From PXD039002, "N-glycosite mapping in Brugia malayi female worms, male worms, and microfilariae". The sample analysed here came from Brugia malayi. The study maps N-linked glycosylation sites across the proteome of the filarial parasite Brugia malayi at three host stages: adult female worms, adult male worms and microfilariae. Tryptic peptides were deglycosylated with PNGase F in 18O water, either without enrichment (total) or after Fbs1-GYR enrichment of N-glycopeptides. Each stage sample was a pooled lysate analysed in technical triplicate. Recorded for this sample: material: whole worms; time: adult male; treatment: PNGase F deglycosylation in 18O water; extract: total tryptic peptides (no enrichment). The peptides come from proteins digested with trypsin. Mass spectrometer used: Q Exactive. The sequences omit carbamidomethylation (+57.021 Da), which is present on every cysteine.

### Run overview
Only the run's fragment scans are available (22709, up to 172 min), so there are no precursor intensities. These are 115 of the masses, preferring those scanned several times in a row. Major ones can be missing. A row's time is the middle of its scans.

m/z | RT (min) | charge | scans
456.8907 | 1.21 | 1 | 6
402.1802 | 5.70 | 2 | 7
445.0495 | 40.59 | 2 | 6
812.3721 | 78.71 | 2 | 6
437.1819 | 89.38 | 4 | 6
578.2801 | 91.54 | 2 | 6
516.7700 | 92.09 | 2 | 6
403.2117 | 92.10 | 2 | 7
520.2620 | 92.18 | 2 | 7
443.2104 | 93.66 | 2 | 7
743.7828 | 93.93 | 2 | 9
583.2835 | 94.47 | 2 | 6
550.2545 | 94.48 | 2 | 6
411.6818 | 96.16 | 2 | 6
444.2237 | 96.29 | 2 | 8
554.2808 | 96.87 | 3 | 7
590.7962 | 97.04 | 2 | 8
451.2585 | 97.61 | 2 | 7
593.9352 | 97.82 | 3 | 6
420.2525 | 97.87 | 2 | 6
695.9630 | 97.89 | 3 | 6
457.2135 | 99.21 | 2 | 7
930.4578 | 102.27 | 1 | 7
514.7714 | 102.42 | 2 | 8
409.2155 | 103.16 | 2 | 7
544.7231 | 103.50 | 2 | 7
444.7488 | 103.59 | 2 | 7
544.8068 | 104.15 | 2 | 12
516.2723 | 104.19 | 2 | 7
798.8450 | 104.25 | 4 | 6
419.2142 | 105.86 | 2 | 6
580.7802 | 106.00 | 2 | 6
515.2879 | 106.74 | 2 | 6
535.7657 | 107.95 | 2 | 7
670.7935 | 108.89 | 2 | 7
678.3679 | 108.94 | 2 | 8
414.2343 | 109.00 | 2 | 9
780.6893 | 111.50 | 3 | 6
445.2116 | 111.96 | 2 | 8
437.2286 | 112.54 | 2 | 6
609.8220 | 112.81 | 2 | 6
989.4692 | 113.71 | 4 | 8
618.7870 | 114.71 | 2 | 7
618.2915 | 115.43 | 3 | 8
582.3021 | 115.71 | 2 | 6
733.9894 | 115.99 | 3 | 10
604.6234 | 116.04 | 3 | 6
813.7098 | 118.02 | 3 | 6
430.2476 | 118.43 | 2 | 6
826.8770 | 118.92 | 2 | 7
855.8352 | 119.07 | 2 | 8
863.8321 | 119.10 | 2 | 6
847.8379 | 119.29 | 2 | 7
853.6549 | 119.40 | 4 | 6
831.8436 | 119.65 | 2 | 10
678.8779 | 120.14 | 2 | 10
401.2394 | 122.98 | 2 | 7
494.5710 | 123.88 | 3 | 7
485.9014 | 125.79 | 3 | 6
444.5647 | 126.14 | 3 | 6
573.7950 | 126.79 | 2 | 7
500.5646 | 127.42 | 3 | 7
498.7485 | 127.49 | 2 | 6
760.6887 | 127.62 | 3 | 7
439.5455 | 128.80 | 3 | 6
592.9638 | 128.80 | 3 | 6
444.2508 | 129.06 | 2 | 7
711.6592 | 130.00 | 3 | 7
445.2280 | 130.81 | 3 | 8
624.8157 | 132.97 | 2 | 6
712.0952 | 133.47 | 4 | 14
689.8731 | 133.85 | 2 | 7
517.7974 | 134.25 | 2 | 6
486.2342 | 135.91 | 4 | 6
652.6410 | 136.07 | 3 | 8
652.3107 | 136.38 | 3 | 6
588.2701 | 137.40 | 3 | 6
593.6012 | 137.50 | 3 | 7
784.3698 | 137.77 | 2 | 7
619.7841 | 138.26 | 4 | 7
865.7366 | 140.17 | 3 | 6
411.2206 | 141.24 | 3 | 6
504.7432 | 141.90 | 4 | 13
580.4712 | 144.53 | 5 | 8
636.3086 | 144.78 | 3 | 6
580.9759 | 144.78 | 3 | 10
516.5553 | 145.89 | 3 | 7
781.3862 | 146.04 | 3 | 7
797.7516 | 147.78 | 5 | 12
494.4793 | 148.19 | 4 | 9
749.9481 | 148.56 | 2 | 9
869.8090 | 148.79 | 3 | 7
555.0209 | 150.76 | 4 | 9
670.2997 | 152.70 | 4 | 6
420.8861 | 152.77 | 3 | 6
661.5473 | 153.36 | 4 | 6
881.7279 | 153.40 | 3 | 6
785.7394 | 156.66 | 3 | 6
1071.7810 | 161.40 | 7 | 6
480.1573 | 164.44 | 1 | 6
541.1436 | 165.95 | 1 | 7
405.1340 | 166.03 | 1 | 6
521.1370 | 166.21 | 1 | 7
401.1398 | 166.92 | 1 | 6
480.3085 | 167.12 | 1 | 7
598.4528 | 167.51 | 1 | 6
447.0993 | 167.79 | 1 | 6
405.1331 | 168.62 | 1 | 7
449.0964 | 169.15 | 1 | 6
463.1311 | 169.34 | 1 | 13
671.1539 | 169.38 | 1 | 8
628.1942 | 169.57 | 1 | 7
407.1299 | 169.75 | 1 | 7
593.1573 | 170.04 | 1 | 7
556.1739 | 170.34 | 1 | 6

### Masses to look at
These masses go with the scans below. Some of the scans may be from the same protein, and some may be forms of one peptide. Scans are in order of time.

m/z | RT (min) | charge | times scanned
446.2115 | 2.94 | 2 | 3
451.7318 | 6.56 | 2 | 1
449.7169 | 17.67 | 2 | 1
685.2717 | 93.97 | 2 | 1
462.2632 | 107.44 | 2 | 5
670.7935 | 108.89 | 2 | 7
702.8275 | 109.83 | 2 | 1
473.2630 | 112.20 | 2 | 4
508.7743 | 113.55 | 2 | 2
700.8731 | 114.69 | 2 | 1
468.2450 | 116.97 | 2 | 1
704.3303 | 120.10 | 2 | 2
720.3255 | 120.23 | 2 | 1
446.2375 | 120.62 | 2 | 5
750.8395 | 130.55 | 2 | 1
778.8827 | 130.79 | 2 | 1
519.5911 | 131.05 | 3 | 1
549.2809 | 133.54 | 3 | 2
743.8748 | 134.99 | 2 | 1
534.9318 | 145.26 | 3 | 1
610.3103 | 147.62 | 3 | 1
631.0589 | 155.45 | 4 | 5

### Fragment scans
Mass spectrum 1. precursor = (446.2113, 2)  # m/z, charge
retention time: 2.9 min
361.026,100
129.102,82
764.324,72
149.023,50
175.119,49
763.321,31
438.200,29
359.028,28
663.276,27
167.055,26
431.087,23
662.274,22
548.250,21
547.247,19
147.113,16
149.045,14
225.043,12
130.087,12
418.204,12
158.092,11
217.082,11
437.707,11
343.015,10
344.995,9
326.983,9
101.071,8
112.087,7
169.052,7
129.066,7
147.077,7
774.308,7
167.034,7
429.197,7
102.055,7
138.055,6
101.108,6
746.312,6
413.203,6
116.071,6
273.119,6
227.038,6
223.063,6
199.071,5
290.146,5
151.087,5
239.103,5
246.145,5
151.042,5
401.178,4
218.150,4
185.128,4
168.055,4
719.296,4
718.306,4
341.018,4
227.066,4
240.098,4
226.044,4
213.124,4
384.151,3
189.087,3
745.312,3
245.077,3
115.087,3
Annotated peaks: imm(Q) = 101.071, a1 = 101.108, imm(E) = 102.055, imm(R-NH3) = 112.087, y1-NH3 = 158.092, y1 = 175.119, b2-NH3 = 213.124, y2-NH3 = 273.119, y2 = 290.146, y3-NH3 = 401.178, y3 = 418.204, y4 = 547.247, y5 = 662.274, y6-H2O = 745.312, y6 = 763.321
Likeliest peptide: KTDEQDR (very strong, 99%)
Source protein: Uncharacterized protein (Bma-clik-1, A0A7I4NMH9)

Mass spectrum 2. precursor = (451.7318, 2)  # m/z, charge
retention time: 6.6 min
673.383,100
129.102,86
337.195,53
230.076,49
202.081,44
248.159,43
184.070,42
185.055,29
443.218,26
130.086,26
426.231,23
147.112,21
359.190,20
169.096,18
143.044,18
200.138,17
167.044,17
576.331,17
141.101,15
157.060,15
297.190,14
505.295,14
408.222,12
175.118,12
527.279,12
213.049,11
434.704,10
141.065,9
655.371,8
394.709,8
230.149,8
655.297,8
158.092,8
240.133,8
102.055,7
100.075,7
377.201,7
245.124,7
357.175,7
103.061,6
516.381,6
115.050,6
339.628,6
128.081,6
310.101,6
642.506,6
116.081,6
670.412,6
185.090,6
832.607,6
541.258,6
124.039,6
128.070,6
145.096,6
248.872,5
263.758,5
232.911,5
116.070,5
Annotated peaks: imm(E) = 102.055, y1-H2O = 129.102, y1-NH3 = 130.086, internal PA-CO = 141.101, y1 = 147.112, internal PA = 169.096, internal AK = 200.138, a2 = 202.081, b2-NH3 = 213.049, b2 = 230.076, y2-H2O = 230.149, y2 = 248.159, internal PAK = 297.190, b3-NH3 = 310.101, y6++ = 337.195, y3-H2O = 359.190, y3 = 377.201, y7++ = 394.709, internal PAKE = 426.231, precursor-NH3++ = 443.218, y4 = 505.295, internal PAKET = 527.279, y5 = 576.331, b6 = 655.297, y6-H2O = 655.371, y6 = 673.383
Likeliest peptide: NDPAKETK (very strong, 99%)
Source protein: Elongation factor 1-alpha (Bm5195, A0A1I9G191)

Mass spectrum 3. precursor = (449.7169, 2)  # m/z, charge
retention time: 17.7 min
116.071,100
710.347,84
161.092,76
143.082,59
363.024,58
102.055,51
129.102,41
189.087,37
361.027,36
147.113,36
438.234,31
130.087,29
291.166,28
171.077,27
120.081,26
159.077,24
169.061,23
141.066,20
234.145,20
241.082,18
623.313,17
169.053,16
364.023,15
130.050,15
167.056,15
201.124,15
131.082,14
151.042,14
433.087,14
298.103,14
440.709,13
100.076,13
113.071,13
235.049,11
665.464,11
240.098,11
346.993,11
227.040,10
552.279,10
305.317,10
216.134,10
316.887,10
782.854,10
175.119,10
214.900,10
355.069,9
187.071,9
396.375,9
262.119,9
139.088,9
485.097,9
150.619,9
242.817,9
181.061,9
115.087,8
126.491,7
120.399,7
Annotated peaks: imm(F) = 120.081, y1-H2O = 129.102, y1-NH3 = 130.087, y1 = 147.113, a2 = 161.092, b2-H2O = 171.077, b2 = 189.087, y2-H2O = 216.134, y2 = 234.145, y3 = 291.166, y4 = 438.234, precursor-H2O++ = 440.709, y5 = 552.279, y6 = 623.313, y7 = 710.347
Likeliest peptide: STSANFGSK (very strong, 99%)
Source protein: PDZ domain-containing protein (Bm2615, A0A4E9FE86)

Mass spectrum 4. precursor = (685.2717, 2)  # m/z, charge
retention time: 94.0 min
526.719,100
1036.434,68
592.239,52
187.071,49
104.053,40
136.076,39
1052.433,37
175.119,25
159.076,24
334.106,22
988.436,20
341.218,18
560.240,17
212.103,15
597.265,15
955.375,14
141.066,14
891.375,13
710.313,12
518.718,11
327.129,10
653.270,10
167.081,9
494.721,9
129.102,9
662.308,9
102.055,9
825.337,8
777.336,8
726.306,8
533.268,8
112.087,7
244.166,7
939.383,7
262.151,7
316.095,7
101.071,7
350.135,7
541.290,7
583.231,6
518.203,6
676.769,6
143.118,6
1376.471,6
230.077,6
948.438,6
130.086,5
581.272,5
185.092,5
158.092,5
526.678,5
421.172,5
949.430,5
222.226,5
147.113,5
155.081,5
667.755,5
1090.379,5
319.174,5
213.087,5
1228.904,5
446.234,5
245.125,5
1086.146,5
Annotated peaks: imm(E) = 102.055, imm(M) = 104.053, imm(R-NH3) = 112.087, y1-NH3 = 158.092, a2 = 159.076, y1 = 175.119, b2 = 187.071, internal PN = 212.103, internal ND = 230.077, y2-NH3 = 245.125, y2 = 262.151, b3-H2O = 316.095, internal PND = 327.129, b3 = 334.106, y9++ = 518.718, y10-CH4SO++ = 560.240, y5 = 581.272, y10-H2O++ = 583.231, y10++ = 592.239, precursor-CH4SO++ = 653.270, y6 = 710.313, y7 = 825.337, y8 = 939.383, y9 = 1036.434, b10-H2O = 1090.379
Likeliest peptide: GEM(ox)PNDESTMSR (very strong, 98%)
Source protein: Uncharacterized protein (Bma-clik-1, A0A7I4NMH9)

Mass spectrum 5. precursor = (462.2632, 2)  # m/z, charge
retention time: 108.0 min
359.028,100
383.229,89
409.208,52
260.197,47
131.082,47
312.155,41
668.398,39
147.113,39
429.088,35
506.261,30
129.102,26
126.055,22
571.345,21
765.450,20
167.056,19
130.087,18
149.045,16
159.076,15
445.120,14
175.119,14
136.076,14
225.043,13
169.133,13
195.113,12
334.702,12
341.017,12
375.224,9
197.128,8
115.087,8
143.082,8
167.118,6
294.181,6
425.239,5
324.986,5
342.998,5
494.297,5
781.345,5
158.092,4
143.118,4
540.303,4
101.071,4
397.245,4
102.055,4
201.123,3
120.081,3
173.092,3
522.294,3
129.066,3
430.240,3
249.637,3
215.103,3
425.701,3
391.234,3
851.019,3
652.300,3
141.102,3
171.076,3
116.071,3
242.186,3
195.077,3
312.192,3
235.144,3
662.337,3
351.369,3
Annotated peaks: y1-H2O = 129.102, y1-NH3 = 130.087, a2 = 131.082, y1 = 147.113, b2 = 159.076, y2-H2O = 242.186, y2 = 260.197, internal PPV = 294.181, internal PVD = 312.155, y6++ = 334.702, y3 = 375.224, y7++ = 383.229, internal PPPV = 391.234, internal PPVD = 409.208, internal PVDI = 425.239, internal PPPVD = 506.261, internal PPVDI = 522.294, y5 = 571.345, y6 = 668.398, y7 = 765.450
Likeliest peptide: SAPPPVDIK (very strong, 99%)
Source protein: Uncharacterized protein (Bma-clik-1, A0A7I4NMH9)

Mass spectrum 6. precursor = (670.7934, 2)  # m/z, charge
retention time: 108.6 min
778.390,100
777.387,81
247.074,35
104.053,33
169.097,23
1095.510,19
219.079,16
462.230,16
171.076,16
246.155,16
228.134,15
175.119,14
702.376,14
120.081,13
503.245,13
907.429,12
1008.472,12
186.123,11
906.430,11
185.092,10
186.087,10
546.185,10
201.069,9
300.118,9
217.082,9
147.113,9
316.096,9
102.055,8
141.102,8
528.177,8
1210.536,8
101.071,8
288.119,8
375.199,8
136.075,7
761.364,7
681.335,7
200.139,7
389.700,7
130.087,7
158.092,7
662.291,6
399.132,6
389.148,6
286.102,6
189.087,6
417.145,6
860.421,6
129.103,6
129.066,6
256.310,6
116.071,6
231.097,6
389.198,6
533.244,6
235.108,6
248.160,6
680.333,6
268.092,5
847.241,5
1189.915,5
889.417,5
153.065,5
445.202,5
Annotated peaks: imm(E) = 102.055, imm(M) = 104.053, imm(F) = 120.081, y1-NH3 = 158.092, y1 = 175.119, a2 = 219.079, y2 = 246.155, b2 = 247.074, internal SEA = 288.119, b3-H2O = 316.096, y3 = 375.199, y7++ = 389.198, b4-H2O = 417.145, y4-NH3 = 445.202, y4 = 462.230, b5-H2O = 546.185, y6 = 680.333, y7 = 777.387, y8 = 906.430, y8 isotope = 907.429
Likeliest peptide: MDSTEPAFSEAR (very strong, 99%)
Source protein: Elongation factor 1-alpha (Bm5195, A0A1I9G191)

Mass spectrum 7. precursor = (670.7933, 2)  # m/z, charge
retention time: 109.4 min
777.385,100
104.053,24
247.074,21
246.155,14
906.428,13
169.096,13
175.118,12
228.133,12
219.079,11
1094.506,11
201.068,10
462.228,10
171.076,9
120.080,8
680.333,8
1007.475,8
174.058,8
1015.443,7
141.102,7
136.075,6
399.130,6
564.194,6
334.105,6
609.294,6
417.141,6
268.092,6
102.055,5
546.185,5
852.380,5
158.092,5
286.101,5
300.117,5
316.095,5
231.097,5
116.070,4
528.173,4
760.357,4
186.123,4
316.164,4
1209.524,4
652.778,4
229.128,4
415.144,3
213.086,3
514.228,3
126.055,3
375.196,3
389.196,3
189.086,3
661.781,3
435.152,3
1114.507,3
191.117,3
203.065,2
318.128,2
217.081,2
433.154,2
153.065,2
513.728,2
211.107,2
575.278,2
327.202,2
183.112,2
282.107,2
Same precursor as scan 6. The peaks in common include that scan's y1, y2, y3, y4, y6, y7, y7++ and y8.
Annotated peaks: imm(E) = 102.055, imm(M) = 104.053, imm(F) = 120.080, internal PA-CO = 141.102, y1-NH3 = 158.092, internal PA = 169.096, internal ST-H2O = 171.076, y1 = 175.118, internal ST = 189.086, internal DS = 203.065, internal TE-H2O = 213.086, internal SE = 217.081, a2 = 219.079, y2-NH3 = 229.128, internal TE = 231.097, y2 = 246.155, b2 = 247.074, internal STE-H2O = 300.117, b3-H2O = 316.095, internal PAF = 316.164, internal STE = 318.128, b3 = 334.105, y3 = 375.196, y7++ = 389.196, b4-H2O = 417.141, internal DSTE = 433.154, b4 = 435.152, y4 = 462.228, b5-H2O = 546.185, b5 = 564.194, y5 = 609.294, precursor-H2O++ = 661.781, y6 = 680.333, y7-NH3 = 760.357, y7 = 777.385, y8 = 906.428, y9 = 1007.475, y10 = 1094.506, y11 = 1209.524
Likeliest peptide: MDSTEPAFSEAR (very strong, 99%)
Source protein: Elongation factor 1-alpha (Bm5195, A0A1I9G191)

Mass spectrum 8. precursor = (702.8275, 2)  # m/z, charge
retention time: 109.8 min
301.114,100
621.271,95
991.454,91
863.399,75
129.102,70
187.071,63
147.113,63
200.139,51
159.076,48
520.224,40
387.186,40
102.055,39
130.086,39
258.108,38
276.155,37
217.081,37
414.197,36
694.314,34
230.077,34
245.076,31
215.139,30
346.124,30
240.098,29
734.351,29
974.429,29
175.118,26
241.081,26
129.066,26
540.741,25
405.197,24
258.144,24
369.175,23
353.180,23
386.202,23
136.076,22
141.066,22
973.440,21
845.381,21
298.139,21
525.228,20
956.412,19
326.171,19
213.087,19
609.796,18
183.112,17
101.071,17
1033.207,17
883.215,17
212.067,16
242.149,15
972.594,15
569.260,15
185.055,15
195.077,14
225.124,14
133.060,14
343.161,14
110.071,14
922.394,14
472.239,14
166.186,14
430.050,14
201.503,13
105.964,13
Annotated peaks: imm(Q) = 101.071, imm(E) = 102.055, y1-H2O = 129.102, y1-NH3 = 130.086, y1 = 147.113, a2 = 159.076, b2 = 187.071, internal IT = 215.139, internal TD = 217.081, internal DN = 230.077, internal QE-H2O = 240.098, internal LQ = 242.149, internal DE = 245.076, internal QE = 258.108, y2-H2O = 258.144, y2 = 276.155, b3 = 301.114, internal DNL = 343.161, internal TDE = 346.124, a4 = 386.202, y3-H2O = 387.186, y3 = 405.197, b4 = 414.197, internal QEIT = 472.239, y4 = 520.224, b5-NH3 = 525.228, y10++ = 609.796, y5 = 621.271, precursor-NH3++ = 694.314, y6 = 734.351, y7-H2O = 845.381, y7 = 863.399, y8-H2O = 973.440, y8-NH3 = 974.429, y8 = 991.454
Likeliest peptide: ADNLQEITDEEK (very strong, 99%)
Source protein: Uncharacterized protein (Bma-clik-1, A0A7I4NMH9)

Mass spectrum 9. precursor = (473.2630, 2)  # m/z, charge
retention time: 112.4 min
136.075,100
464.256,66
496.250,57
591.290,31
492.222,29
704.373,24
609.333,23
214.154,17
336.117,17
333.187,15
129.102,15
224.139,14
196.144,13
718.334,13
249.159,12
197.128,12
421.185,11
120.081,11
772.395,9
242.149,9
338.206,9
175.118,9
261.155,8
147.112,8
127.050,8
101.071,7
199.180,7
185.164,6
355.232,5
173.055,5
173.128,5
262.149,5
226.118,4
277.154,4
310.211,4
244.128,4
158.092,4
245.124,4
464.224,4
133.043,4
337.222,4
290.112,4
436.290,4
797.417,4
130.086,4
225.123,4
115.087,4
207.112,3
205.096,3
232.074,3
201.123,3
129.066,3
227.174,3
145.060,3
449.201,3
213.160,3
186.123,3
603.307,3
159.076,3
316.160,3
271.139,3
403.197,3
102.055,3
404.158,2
Annotated peaks: a1 = 101.071, y1-H2O = 129.102, y1-NH3 = 130.086, imm(C(cam)) = 133.043, y1 = 147.112, a2 = 214.154, b2-H2O = 224.139, b2-NH3 = 225.123, b2 = 242.149, y2-NH3 = 244.128, y2 = 261.155, b3-H2O = 337.222, b3-NH3 = 338.206, b3 = 355.232, y3-NH3 = 404.158, y3 = 421.185, b4-H2O = 436.290, precursor-H2O++ = 464.256, y4 = 492.222, y5 = 591.290, y6 = 704.373
Likeliest peptide: QLIVACNK (very strong, 99%)
Source protein: Elongation factor 1-alpha (Bm5195, A0A1I9G191)

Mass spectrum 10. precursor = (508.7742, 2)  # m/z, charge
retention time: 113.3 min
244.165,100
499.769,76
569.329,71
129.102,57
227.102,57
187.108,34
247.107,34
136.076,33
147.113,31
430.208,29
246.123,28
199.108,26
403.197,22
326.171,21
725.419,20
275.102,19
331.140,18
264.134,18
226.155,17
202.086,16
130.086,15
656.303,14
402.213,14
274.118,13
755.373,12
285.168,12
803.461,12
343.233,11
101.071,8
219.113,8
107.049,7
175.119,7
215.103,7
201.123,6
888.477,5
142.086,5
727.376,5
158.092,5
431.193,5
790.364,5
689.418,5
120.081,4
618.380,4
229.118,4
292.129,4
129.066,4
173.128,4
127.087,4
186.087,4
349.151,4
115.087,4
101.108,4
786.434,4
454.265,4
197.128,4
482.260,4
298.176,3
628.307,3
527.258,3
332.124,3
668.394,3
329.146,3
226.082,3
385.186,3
Annotated peaks: a1 = 101.071, imm(K) = 101.108, y1-H2O = 129.102, y1-NH3 = 130.086, imm(Y) = 136.076, y1 = 147.113, internal VP = 197.128, internal PE-CO = 199.108, internal EV-CO = 201.123, y2-H2O = 226.155, internal PE = 227.102, internal EV = 229.118, y2 = 244.165, a2 = 264.134, b2-H2O = 274.118, b2-NH3 = 275.102, y5++ = 285.168, b2 = 292.129, internal VPE = 326.171, b3-H2O = 331.140, b3-NH3 = 332.124, y3 = 343.233, b3 = 349.151, b4-H2O = 430.208, b4-NH3 = 431.193, y4-H2O = 454.265, precursor-H2O++ = 499.769, b5-H2O = 527.258, y5 = 569.329, b6-H2O = 656.303, y6 = 668.394, y7 = 725.419, b7-H2O = 755.373, y8 = 888.477
Likeliest peptide: QYGVPEVPK (very strong, 99%)
Source protein: Uncharacterized protein (Bma-clik-1, A0A7I4NMH9)
Probable co-eluting peptide: DVNASIASIK (2+, m/z 509.28): b2 = 215.103, b3 = 329.146, y6 = 618.380, y7 = 689.418, y8 = 803.461

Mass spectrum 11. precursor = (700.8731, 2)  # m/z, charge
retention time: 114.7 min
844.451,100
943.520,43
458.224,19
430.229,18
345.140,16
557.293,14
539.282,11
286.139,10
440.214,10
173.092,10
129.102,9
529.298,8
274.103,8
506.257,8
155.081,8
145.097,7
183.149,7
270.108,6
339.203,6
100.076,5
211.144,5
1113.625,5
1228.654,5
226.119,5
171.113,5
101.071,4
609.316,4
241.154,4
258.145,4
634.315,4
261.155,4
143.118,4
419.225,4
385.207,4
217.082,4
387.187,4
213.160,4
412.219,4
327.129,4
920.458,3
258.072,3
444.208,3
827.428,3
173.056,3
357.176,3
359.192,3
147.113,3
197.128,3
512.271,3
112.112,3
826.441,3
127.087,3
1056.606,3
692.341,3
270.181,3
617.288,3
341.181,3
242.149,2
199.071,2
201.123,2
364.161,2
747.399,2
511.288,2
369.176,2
Annotated peaks: imm(Q) = 101.071, y1-H2O = 129.102, internal GI-CO = 143.118, a2 = 145.097, y1 = 147.113, b2-H2O = 155.081, internal GI = 171.113, internal DG = 173.056, b2 = 173.092, internal PL-CO = 183.149, internal VP = 197.128, internal TD-H2O = 199.071, internal PL = 211.144, internal IV = 213.160, internal TD = 217.082, internal LQ = 242.149, y2 = 261.155, b3-H2O = 270.108, internal GIV = 270.181, internal TDG = 274.103, internal DGI = 286.139, b4-H2O = 327.129, internal PLQ = 339.203, b4 = 345.140, internal DGIV = 385.207, internal TDGI = 387.187, y4 = 419.225, a5 = 430.229, b5-H2O = 440.214, b5 = 458.224, y5 = 506.257, a6 = 529.298, b6-H2O = 539.282, b6 = 557.293, y6-NH3 = 617.288, y6 = 634.315, y7 = 747.399, y8-H2O = 826.441, y8-NH3 = 827.428, y8 = 844.451, y9 = 943.520, y10 = 1056.606, y11 = 1113.625, y12 = 1228.654
Likeliest peptide: ATDGIVPLQSGTNK (very strong, 99%)
Source protein: Uncharacterized protein (Bma-clik-1, A0A7I4NMH9)

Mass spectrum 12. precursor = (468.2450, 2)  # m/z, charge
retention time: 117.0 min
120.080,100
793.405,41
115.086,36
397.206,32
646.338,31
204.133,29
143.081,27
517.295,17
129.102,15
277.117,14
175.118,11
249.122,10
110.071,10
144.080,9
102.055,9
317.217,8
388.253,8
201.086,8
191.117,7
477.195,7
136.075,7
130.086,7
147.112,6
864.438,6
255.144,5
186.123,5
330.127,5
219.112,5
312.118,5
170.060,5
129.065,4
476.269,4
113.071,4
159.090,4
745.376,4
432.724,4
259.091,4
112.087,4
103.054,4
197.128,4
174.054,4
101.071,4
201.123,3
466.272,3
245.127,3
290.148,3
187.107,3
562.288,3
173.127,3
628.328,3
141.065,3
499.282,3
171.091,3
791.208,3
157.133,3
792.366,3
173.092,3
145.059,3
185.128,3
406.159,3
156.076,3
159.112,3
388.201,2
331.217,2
Annotated peaks: imm(E) = 102.055, a2 = 115.086, imm(F) = 120.080, y1-H2O = 129.102, y1-NH3 = 130.086, b2 = 143.081, y1 = 147.112, internal AI-CO = 157.133, internal EA-CO = 173.092, internal AI = 185.128, y2-H2O = 186.123, y2-NH3 = 187.107, internal AF-CO = 191.117, internal EA = 201.086, y2 = 204.133, internal AF = 219.112, internal FE-CO = 249.122, internal EE = 259.091, internal FE = 277.117, b3 = 290.148, internal EEA-H2O = 312.118, y3 = 317.217, internal EEA = 330.127, y7-H2O++ = 388.201, y4 = 388.253, y7++ = 397.206, internal FEE = 406.159, y8++ = 432.724, internal AFEE = 477.195, y5-H2O = 499.282, y5 = 517.295, y6-H2O = 628.328, y6 = 646.338, y7 = 793.405, y8 = 864.438
Likeliest peptide: AAFEEAIGK (very strong, 99%)
Source protein: Aspartyl aminopeptidase (bma-dnpp-1, A0A0J9XTG1)

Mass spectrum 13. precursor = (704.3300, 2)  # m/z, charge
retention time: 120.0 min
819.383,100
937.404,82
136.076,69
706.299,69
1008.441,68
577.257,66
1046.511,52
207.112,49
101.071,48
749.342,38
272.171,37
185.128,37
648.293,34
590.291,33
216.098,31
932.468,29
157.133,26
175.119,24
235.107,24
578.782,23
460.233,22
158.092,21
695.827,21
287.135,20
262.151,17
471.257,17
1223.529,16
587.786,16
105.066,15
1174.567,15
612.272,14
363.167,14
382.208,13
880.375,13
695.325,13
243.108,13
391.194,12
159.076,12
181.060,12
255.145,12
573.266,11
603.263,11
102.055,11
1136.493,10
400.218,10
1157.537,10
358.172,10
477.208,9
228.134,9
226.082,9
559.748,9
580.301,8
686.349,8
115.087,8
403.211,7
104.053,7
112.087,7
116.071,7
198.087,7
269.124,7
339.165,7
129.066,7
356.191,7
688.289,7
Annotated peaks: imm(Q) = 101.071, imm(M) = 104.053, imm(R-NH3) = 112.087, a2 = 157.133, y1-NH3 = 158.092, y1 = 175.119, b2 = 185.128, y2-NH3 = 255.145, internal ASQ-H2O = 269.124, y2 = 272.171, internal ASQ = 287.135, internal ASQA = 358.172, b4-H2O = 382.208, b4 = 400.218, y3 = 403.211, y4 = 460.233, b5 = 471.257, y11-H2O++ = 559.748, y12-H2O++ = 603.263, y12++ = 612.272, y6 = 648.293, precursor-H2O++ = 695.325, precursor-H2O++ isotope = 695.827, y7 = 749.342, y8 = 880.375, y9 = 937.404, y10 = 1008.441, b12 = 1136.493, y12 = 1223.529
Likeliest peptide: LASQAGMTGMGMPR (very strong, 99%)
Source protein: Uncharacterized protein (Bma-clik-1, A0A7I4NMH9)

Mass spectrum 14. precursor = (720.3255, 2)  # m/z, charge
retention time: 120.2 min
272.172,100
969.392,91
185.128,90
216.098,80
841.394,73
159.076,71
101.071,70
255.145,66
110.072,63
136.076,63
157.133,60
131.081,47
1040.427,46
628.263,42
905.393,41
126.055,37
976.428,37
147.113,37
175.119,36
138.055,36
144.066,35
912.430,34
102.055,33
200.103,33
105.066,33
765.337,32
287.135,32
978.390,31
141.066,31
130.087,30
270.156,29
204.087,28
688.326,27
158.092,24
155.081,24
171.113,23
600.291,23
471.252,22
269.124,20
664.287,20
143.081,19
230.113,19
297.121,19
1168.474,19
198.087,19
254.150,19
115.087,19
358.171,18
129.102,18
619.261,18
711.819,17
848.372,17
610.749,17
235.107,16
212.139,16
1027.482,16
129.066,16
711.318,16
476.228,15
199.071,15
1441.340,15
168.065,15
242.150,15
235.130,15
Relative to scan 13, the neutral mass is about 31.99 Da heavier. Shared peaks include that scan's b2, b5, y1 and y2. Moved by the same mass, divided by the ion's charge: that scan's b12 to 1168.474, y9 to 969.392, y10 to 1040.427, y12++ to 628.263.
Annotated peaks: imm(Q) = 101.071, a2 = 157.133, y1-NH3 = 158.092, y1 = 175.119, b2 = 185.128, b3-H2O = 254.150, y2-NH3 = 255.145, internal ASQ-H2O = 269.124, y2 = 272.172, internal ASQ = 287.135, internal ASQA = 358.171, b5 = 471.252, y4 = 476.228, y6-CH4SO = 600.291, y12-H2O++ = 619.261, y12++ = 628.263, y6 = 664.287, precursor-CH4SO++ = 688.326, precursor-H2O++ = 711.318, precursor-H2O++ isotope = 711.819, y7 = 765.337, y8-CH4SO = 848.372, y9-CH4SO = 905.393, y9 = 969.392, y10-CH4SO = 976.428, y10 = 1040.427, b12 = 1168.474
Likeliest peptide: LASQAGM(ox)TGMGM(ox)PR (moderate, 80%); else LASQAGM(ox)TGM(ox)GMPR (very weak, 20%)
Same sequence; the site is what is uncertain.
Source protein: Uncharacterized protein (Bma-clik-1, A0A7I4NMH9)

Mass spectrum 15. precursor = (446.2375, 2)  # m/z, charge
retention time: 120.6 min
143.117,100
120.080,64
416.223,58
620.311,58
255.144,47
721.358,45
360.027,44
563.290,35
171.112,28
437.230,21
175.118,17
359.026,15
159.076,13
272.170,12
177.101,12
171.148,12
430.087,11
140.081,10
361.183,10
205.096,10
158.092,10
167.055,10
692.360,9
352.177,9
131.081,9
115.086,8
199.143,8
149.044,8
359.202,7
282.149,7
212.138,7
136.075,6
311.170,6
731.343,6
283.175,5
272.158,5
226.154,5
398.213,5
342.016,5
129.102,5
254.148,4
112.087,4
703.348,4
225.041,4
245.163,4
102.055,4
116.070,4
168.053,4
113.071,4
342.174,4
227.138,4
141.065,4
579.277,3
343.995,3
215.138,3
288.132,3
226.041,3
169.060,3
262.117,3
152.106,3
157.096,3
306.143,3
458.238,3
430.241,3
Annotated peaks: imm(R-NH3) = 112.087, imm(F) = 120.080, internal TG-CO = 131.081, internal TG-H2O = 141.065, a2 = 143.117, y1-NH3 = 158.092, internal TG = 159.076, b2 = 171.112, y1 = 175.118, internal GF-CO = 177.101, internal GF = 205.096, internal LT = 215.138, b3-H2O = 254.148, y2-NH3 = 255.144, internal GFG = 262.117, b3 = 272.158, y2 = 272.170, y5++ = 282.149, internal TGF-H2O = 288.132, internal TGF = 306.143, b4-H2O = 311.170, y3-NH3 = 342.174, y7-H2O++ = 352.177, y3 = 359.202, y7++ = 361.183, y4-H2O = 398.213, y4 = 416.223, precursor-H2O++ = 437.230, b5-H2O = 458.238, y5 = 563.290, y7-H2O = 703.348, y7 = 721.358
Likeliest peptide: GLTGFGSPR (very strong, 99%)
Source protein: Uncharacterized protein (Bma-clik-1, A0A7I4NMH9)

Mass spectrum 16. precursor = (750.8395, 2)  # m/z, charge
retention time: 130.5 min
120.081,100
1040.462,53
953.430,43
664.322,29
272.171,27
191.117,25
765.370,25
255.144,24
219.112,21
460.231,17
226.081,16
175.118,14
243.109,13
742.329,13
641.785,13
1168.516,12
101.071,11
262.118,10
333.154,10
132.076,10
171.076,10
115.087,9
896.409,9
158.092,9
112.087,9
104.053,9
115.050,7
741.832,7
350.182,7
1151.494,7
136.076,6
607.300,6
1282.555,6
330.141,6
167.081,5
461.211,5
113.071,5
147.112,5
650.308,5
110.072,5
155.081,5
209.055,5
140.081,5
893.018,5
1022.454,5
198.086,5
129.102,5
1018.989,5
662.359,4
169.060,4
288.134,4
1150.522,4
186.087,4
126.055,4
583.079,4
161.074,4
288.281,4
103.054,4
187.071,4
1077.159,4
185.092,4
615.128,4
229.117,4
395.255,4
Annotated peaks: imm(Q) = 101.071, imm(M) = 104.053, imm(R-NH3) = 112.087, imm(F) = 120.081, y1-NH3 = 158.092, y1 = 175.118, internal AN = 186.087, a2 = 191.117, b2 = 219.112, internal NQ = 243.109, y2-NH3 = 255.144, internal GFG = 262.118, y2 = 272.171, internal NQS = 330.141, b3 = 333.154, y4 = 460.231, b4 = 461.211, y5 = 607.300, y12++ = 641.785, y6 = 664.322, precursor-H2O++ = 741.832, precursor-NH3++ = 742.329, y7 = 765.370, y8 = 896.409, y9 = 953.430, y10-H2O = 1022.454, y10 = 1040.462, y11-NH3 = 1151.494, y11 = 1168.516, y12 = 1282.555
Likeliest peptide: FANQSGMTGFGMPR (very strong, 99%)
Source protein: Uncharacterized protein (Bma-clik-1, A0A7I4NMH9)

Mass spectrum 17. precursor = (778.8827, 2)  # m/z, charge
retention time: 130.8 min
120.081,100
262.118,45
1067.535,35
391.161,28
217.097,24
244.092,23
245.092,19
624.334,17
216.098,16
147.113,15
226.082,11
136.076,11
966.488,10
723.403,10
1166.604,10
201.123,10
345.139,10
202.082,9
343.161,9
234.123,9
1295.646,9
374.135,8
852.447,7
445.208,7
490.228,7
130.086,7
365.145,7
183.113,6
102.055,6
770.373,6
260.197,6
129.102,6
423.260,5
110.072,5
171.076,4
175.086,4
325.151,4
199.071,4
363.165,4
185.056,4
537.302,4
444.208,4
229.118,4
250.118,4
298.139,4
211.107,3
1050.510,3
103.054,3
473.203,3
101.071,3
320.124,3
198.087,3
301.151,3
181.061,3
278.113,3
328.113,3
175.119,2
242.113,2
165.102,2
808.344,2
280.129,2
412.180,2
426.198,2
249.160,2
Annotated peaks: imm(E) = 102.055, imm(F) = 120.081, y1-H2O = 129.102, y1-NH3 = 130.086, imm(Y) = 136.076, y1 = 147.113, internal VT-H2O = 183.113, internal TN-H2O = 198.087, internal VT = 201.123, internal SN = 202.082, internal EV-H2O = 211.107, internal TN = 216.098, internal NE-H2O = 226.082, internal EV = 229.118, a2 = 234.123, internal NE = 244.092, b2-NH3 = 245.092, internal NY-CO = 250.118, y2 = 260.197, b2 = 262.118, internal NY = 278.113, internal VSN = 301.151, internal NEV-H2O = 325.151, internal NEV = 343.161, internal TNE = 345.139, a3 = 363.165, internal SNY = 365.145, b3-NH3 = 374.135, b3 = 391.161, y3 = 423.260, internal NEVT = 444.208, b4-NH3 = 473.203, b4 = 490.228, y4 = 537.302, y5 = 624.334, y6 = 723.403, precursor-NH3++ = 770.373, y7 = 852.447, y8 = 966.488, y9-NH3 = 1050.510, y9 = 1067.535, y10 = 1166.604, y11 = 1295.646
Likeliest peptide: FNEVTNEVSNYIK (very strong, 99%)
Source protein: Elongation factor 1-alpha (Bm5195, A0A1I9G191)

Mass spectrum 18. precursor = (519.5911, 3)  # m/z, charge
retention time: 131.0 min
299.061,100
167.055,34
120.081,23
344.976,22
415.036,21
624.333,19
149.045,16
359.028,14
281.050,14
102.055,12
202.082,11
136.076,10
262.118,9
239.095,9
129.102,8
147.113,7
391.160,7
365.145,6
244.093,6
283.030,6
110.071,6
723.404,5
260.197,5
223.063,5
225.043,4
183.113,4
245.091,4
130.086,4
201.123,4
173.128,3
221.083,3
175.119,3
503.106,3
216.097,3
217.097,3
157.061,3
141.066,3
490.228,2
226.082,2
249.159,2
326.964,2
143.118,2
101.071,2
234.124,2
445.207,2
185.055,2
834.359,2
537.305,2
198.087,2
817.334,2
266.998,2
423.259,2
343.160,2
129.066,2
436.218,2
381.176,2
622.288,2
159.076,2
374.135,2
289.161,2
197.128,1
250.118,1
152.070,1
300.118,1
The same neutral mass as scan 17, at another charge and at about the same time. Recurring here: scan 17's b3, b4, y1, y2, y3, y4, y5 and y6.
Annotated peaks: imm(E) = 102.055, imm(F) = 120.081, y1-H2O = 129.102, y1-NH3 = 130.086, imm(Y) = 136.076, y1 = 147.113, a2 = 234.124, b2-NH3 = 245.091, y2 = 260.197, b2 = 262.118, internal NEV = 343.160, internal SNY = 365.145, b3-NH3 = 374.135, b3 = 391.160, y3 = 423.259, b4 = 490.228, y4 = 537.305, y5 = 624.333, y6 = 723.404, b7-NH3 = 817.334, b7 = 834.359
Likeliest peptide: FNEVTNEVSNYIK (very strong, 99%)
Source protein: Elongation factor 1-alpha (Bm5195, A0A1I9G191)

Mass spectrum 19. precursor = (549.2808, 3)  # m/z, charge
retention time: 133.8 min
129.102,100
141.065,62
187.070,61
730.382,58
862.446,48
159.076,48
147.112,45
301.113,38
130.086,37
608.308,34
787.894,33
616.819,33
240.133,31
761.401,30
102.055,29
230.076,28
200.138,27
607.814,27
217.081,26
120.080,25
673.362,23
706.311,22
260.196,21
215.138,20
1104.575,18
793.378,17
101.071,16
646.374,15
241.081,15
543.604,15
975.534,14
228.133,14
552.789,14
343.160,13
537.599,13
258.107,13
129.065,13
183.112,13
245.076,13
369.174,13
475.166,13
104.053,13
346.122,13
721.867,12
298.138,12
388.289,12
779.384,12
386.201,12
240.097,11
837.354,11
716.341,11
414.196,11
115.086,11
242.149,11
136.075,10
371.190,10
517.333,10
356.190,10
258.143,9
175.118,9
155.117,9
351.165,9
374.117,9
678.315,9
Compared with scan 8, the neutral mass is about 241.18 Da heavier. Recurring here: scan 8's b2, b3, b4 and y1. Shifted by that mass: that scan's y2 to 517.333 (y4 here), y3 to 646.374 (y5 here), y4 to 761.401 (y6 here), y5 to 862.446 (y7 here), y6 to 975.534 (y8 here).
Annotated peaks: imm(Q) = 101.071, imm(E) = 102.055, y1-H2O = 129.102, y1-NH3 = 130.086, y1 = 147.112, a2 = 159.076, b2 = 187.070, internal NL-CO = 200.138, internal IT = 215.138, internal TD = 217.081, internal NL = 228.133, internal DN = 230.076, internal QE-H2O = 240.097, internal EK-H2O = 240.133, internal LQ = 242.149, internal DE = 245.076, internal QE = 258.107, internal EK = 258.143, y2 = 260.196, b3 = 301.113, internal DNL = 343.160, internal TDE = 346.122, internal NLQ = 356.190, internal LQE = 371.190, internal DEE = 374.117, a4 = 386.201, y3 = 388.289, b4 = 414.196, internal TDEE = 475.166, y4 = 517.333, precursor-NH3+++ = 543.604, y9++ = 552.789, y10-H2O++ = 607.814, y10-NH3++ = 608.308, y10++ = 616.819, y5 = 646.374, y11++ = 673.362, y12-NH3++ = 721.867, y12++ = 730.382, y6 = 761.401, y13-NH3++ = 779.384, y13++ = 787.894, y7 = 862.446, y8 = 975.534, y9 = 1104.575
Likeliest peptide: ADNLQEITDEEKIK (very strong, 99%)
Source protein: Uncharacterized protein (Bma-clik-1, A0A7I4NMH9)

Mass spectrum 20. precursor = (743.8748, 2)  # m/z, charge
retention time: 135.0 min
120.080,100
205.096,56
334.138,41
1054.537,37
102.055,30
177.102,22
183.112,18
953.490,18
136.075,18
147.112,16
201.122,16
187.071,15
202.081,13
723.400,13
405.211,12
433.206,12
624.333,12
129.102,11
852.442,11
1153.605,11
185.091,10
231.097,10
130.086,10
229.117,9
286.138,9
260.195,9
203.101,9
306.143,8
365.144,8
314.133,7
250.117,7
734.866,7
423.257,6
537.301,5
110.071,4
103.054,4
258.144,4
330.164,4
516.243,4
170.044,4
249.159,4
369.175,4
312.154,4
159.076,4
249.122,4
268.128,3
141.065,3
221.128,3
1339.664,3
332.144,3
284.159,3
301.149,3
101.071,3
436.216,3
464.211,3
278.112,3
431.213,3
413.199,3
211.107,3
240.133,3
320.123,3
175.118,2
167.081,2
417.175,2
Annotated peaks: imm(E) = 102.055, imm(F) = 120.080, y1-H2O = 129.102, y1-NH3 = 130.086, imm(Y) = 136.075, y1 = 147.112, internal GE-CO = 159.076, a2 = 177.102, internal VT-H2O = 183.112, internal TT-H2O = 185.091, internal GE = 187.071, internal VT = 201.122, internal SN = 202.081, internal TT = 203.101, b2 = 205.096, internal EV-H2O = 211.107, internal EV = 229.117, internal TE = 231.097, internal NY-CO = 250.117, y2 = 260.195, internal GEV-H2O = 268.128, internal NY = 278.112, internal GEV = 286.138, internal VSN = 301.149, a3 = 306.143, internal EVT-H2O = 312.154, internal TTE-H2O = 314.133, internal EVT = 330.164, internal TTE = 332.144, b3 = 334.138, internal SNY = 365.144, a4 = 405.211, y3 = 423.257, internal EVTT = 431.213, b4 = 433.206, internal VSNY = 464.211, b5-H2O = 516.243, y4 = 537.301, y5 = 624.333, y6 = 723.400, precursor-H2O++ = 734.866, y7 = 852.442, y8 = 953.490, y9 = 1054.537, y10 = 1153.605, y12 = 1339.664
Likeliest peptide: FGEVTTEVSNYIK (very strong, 99%)
Source protein: a variant or close relative of Elongation factor 1-alpha (Bm5195, A0A1I9G191)

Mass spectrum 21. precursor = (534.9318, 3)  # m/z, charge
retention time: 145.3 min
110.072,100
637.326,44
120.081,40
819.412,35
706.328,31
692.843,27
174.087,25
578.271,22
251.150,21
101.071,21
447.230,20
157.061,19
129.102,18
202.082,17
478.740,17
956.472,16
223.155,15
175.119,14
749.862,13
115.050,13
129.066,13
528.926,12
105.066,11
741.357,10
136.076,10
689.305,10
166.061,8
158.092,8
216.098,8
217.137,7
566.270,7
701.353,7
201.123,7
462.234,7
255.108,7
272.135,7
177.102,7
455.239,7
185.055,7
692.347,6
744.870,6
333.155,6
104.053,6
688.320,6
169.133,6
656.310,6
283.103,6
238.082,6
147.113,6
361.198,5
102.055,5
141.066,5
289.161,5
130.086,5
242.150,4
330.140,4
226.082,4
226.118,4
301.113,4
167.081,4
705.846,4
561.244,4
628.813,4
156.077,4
Annotated peaks: imm(Q) = 101.071, imm(M) = 104.053, imm(H) = 110.072, imm(F) = 120.081, y1-NH3 = 158.092, a2 = 174.087, y1 = 175.119, b2-NH3 = 185.055, b2 = 202.082, internal SQ = 216.098, internal IH-CO = 223.155, internal LQ = 242.150, internal IH = 251.150, y2-NH3 = 272.135, y2 = 289.161, b3 = 330.140, internal QGF = 333.155, y4 = 447.230, internal GFIH = 455.239, y8++ = 478.740, precursor-H2O+++ = 528.926, y5-NH3 = 561.244, y5 = 578.271, y11-NH3++ = 628.813, y11++ = 637.326, y6-H2O = 688.320, y6-NH3 = 689.305, y12-H2O++ = 692.347, y12-NH3++ = 692.843, y12++ = 701.353, y6 = 706.328, y13++ = 744.870, y7 = 819.412, y8 = 956.472
Likeliest peptide: NSQGFIHLQMGTNR (very strong, 99%)
Source protein: Uncharacterized protein (Bma-clik-1, A0A7I4NMH9)

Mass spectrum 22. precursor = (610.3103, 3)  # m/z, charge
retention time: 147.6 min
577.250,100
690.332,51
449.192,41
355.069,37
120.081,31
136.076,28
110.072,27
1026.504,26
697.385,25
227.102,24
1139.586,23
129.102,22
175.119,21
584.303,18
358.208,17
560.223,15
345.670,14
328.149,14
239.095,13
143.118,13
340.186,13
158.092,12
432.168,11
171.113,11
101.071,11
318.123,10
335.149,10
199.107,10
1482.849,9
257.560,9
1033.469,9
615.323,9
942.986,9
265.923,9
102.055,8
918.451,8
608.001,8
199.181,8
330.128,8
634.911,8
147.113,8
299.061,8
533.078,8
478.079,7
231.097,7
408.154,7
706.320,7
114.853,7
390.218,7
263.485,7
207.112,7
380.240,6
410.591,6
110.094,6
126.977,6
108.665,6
Annotated peaks: imm(Q) = 101.071, imm(E) = 102.055, b2-H2O++ = 120.081, y1-NH3 = 158.092, internal TP-CO = 171.113, y1 = 175.119, internal TP = 199.107, internal PE = 227.102, y2-NH3 = 318.123, internal TPE = 328.149, internal VDD = 330.128, y2 = 335.149, internal PEL = 340.186, y5++ = 345.670, b3 = 358.208, b7-NH3++ = 390.218, y3-NH3 = 432.168, y3 = 449.192, y4-NH3 = 560.223, y4 = 577.250, b5 = 584.303, y5 = 690.332, b6 = 697.385, y7 = 918.451, b9 = 1026.504, y8 = 1033.469, b10 = 1139.586
Likeliest peptide: KQTPELVDDLIQNCR (very strong, 99%)
Source protein: Bm5200, isoform b (Bm5200, A0A0J9XW21)

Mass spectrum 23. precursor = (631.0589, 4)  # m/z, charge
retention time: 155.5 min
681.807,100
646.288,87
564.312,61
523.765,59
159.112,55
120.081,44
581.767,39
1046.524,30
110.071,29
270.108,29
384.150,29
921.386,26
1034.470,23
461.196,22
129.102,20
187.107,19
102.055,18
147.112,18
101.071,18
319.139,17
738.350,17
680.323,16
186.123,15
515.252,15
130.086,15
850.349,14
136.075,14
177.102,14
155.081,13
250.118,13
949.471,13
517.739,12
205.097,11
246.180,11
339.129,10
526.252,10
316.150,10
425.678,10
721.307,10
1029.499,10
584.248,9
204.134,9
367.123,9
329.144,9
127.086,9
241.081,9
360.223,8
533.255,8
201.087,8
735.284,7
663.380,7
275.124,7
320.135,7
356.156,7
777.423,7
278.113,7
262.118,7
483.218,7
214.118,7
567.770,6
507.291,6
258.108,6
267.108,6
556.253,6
Annotated peaks: imm(Q) = 101.071, imm(E) = 102.055, imm(H) = 110.071, imm(F) = 120.081, internal PG-CO = 127.086, y1-H2O = 129.102, y1-NH3 = 130.086, y1 = 147.112, internal PG = 155.081, a2 = 159.112, internal GF-CO = 177.102, internal NV-CO = 186.123, b2 = 187.107, internal EA = 201.087, internal GF = 205.097, internal NV = 214.118, y2 = 246.180, internal QE = 258.108, internal FN = 262.118, internal HE = 267.108, internal PGD = 270.108, internal HH = 275.124, b3 = 316.150, internal GFN = 319.139, internal QEA = 329.144, y3 = 360.223, internal PGDN = 384.150, b7++ = 425.678, b8++ = 461.196, internal PGDNV = 483.218, y4 = 507.291, y10-NH3++ = 515.252, b9++ = 517.739, y10++ = 523.765, a5 = 556.253, y5 = 564.312, b10++ = 581.767, b5 = 584.248, b11++ = 646.288, y6 = 663.380, b12++ = 681.807, b6 = 721.307, b13++ = 738.350, y7 = 777.423, b7 = 850.349, b8 = 921.386, y9 = 949.471, y10-NH3 = 1029.499, b9 = 1034.470, y10 = 1046.524
Likeliest peptide: SVEMHHEALQEALPGDNVGFNVK (very strong, 99%)
Source protein: Elongation factor 1-alpha (Bm5195, A0A1I9G191)

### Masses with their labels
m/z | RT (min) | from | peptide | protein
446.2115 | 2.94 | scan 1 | KTDEQDR | Bma-clik-1
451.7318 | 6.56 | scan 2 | NDPAKETK | Elongation factor 1-alpha (A0A1I9G191)
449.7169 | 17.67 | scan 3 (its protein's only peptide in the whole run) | STSANFGSK | PDZ domain-containing protein (A0A4E9FE86) (rests on one peptide)
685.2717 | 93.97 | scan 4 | GEM(ox)PNDESTMSR | Bma-clik-1
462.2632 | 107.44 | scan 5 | SAPPPVDIK | Bma-clik-1
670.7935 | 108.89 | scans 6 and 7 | MDSTEPAFSEAR | Elongation factor 1-alpha (A0A1I9G191)
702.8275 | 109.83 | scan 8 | ADNLQEITDEEK | Bma-clik-1
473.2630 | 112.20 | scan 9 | QLIVACNK | Elongation factor 1-alpha (A0A1I9G191)
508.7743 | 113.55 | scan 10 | QYGVPEVPK | Bma-clik-1
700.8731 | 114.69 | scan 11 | ATDGIVPLQSGTNK | Bma-clik-1
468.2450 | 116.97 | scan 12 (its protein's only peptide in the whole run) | AAFEEAIGK | bma-dnpp-1 (rests on one peptide)
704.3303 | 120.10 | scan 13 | LASQAGMTGMGMPR | Bma-clik-1
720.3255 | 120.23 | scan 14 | LASQAGM(ox)TGMGM(ox)PR (site uncertain) | Bma-clik-1
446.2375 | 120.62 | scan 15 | GLTGFGSPR | Bma-clik-1
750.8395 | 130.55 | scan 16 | FANQSGMTGFGMPR | Bma-clik-1
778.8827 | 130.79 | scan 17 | FNEVTNEVSNYIK | Elongation factor 1-alpha (A0A1I9G191)
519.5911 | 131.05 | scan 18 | FNEVTNEVSNYIK | Elongation factor 1-alpha (A0A1I9G191)
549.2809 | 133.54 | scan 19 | ADNLQEITDEEKIK | Bma-clik-1
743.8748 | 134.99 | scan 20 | FGEVTTEVSNYIK | a variant or close relative of Elongation factor 1-alpha (A0A1I9G191)
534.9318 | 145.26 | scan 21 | NSQGFIHLQMGTNR | Bma-clik-1
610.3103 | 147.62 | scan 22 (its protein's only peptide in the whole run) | KQTPELVDDLIQNCR | Bm5200, isoform b (A0A0J9XW21) (rests on one peptide)
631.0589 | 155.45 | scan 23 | SVEMHHEALQEALPGDNVGFNVK | Elongation factor 1-alpha (A0A1I9G191)

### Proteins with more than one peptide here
- Scans 1, 4, 5, 8, 10, 11, 13, 14, 15, 16, 19 and 21: 11 peptides of Uncharacterized protein (Bma-clik-1, A0A7I4NMH9). These scans cover residues 51-59, 66-74, 133-146, 166-174, 196-223, 229-263 and 275-286 of its 405 residues.
- Scans 2, 6, 7, 9, 17, 18, 20 and 23: 6 peptides of Elongation factor 1-alpha (Bm5195, A0A1I9G191) or of its close relatives.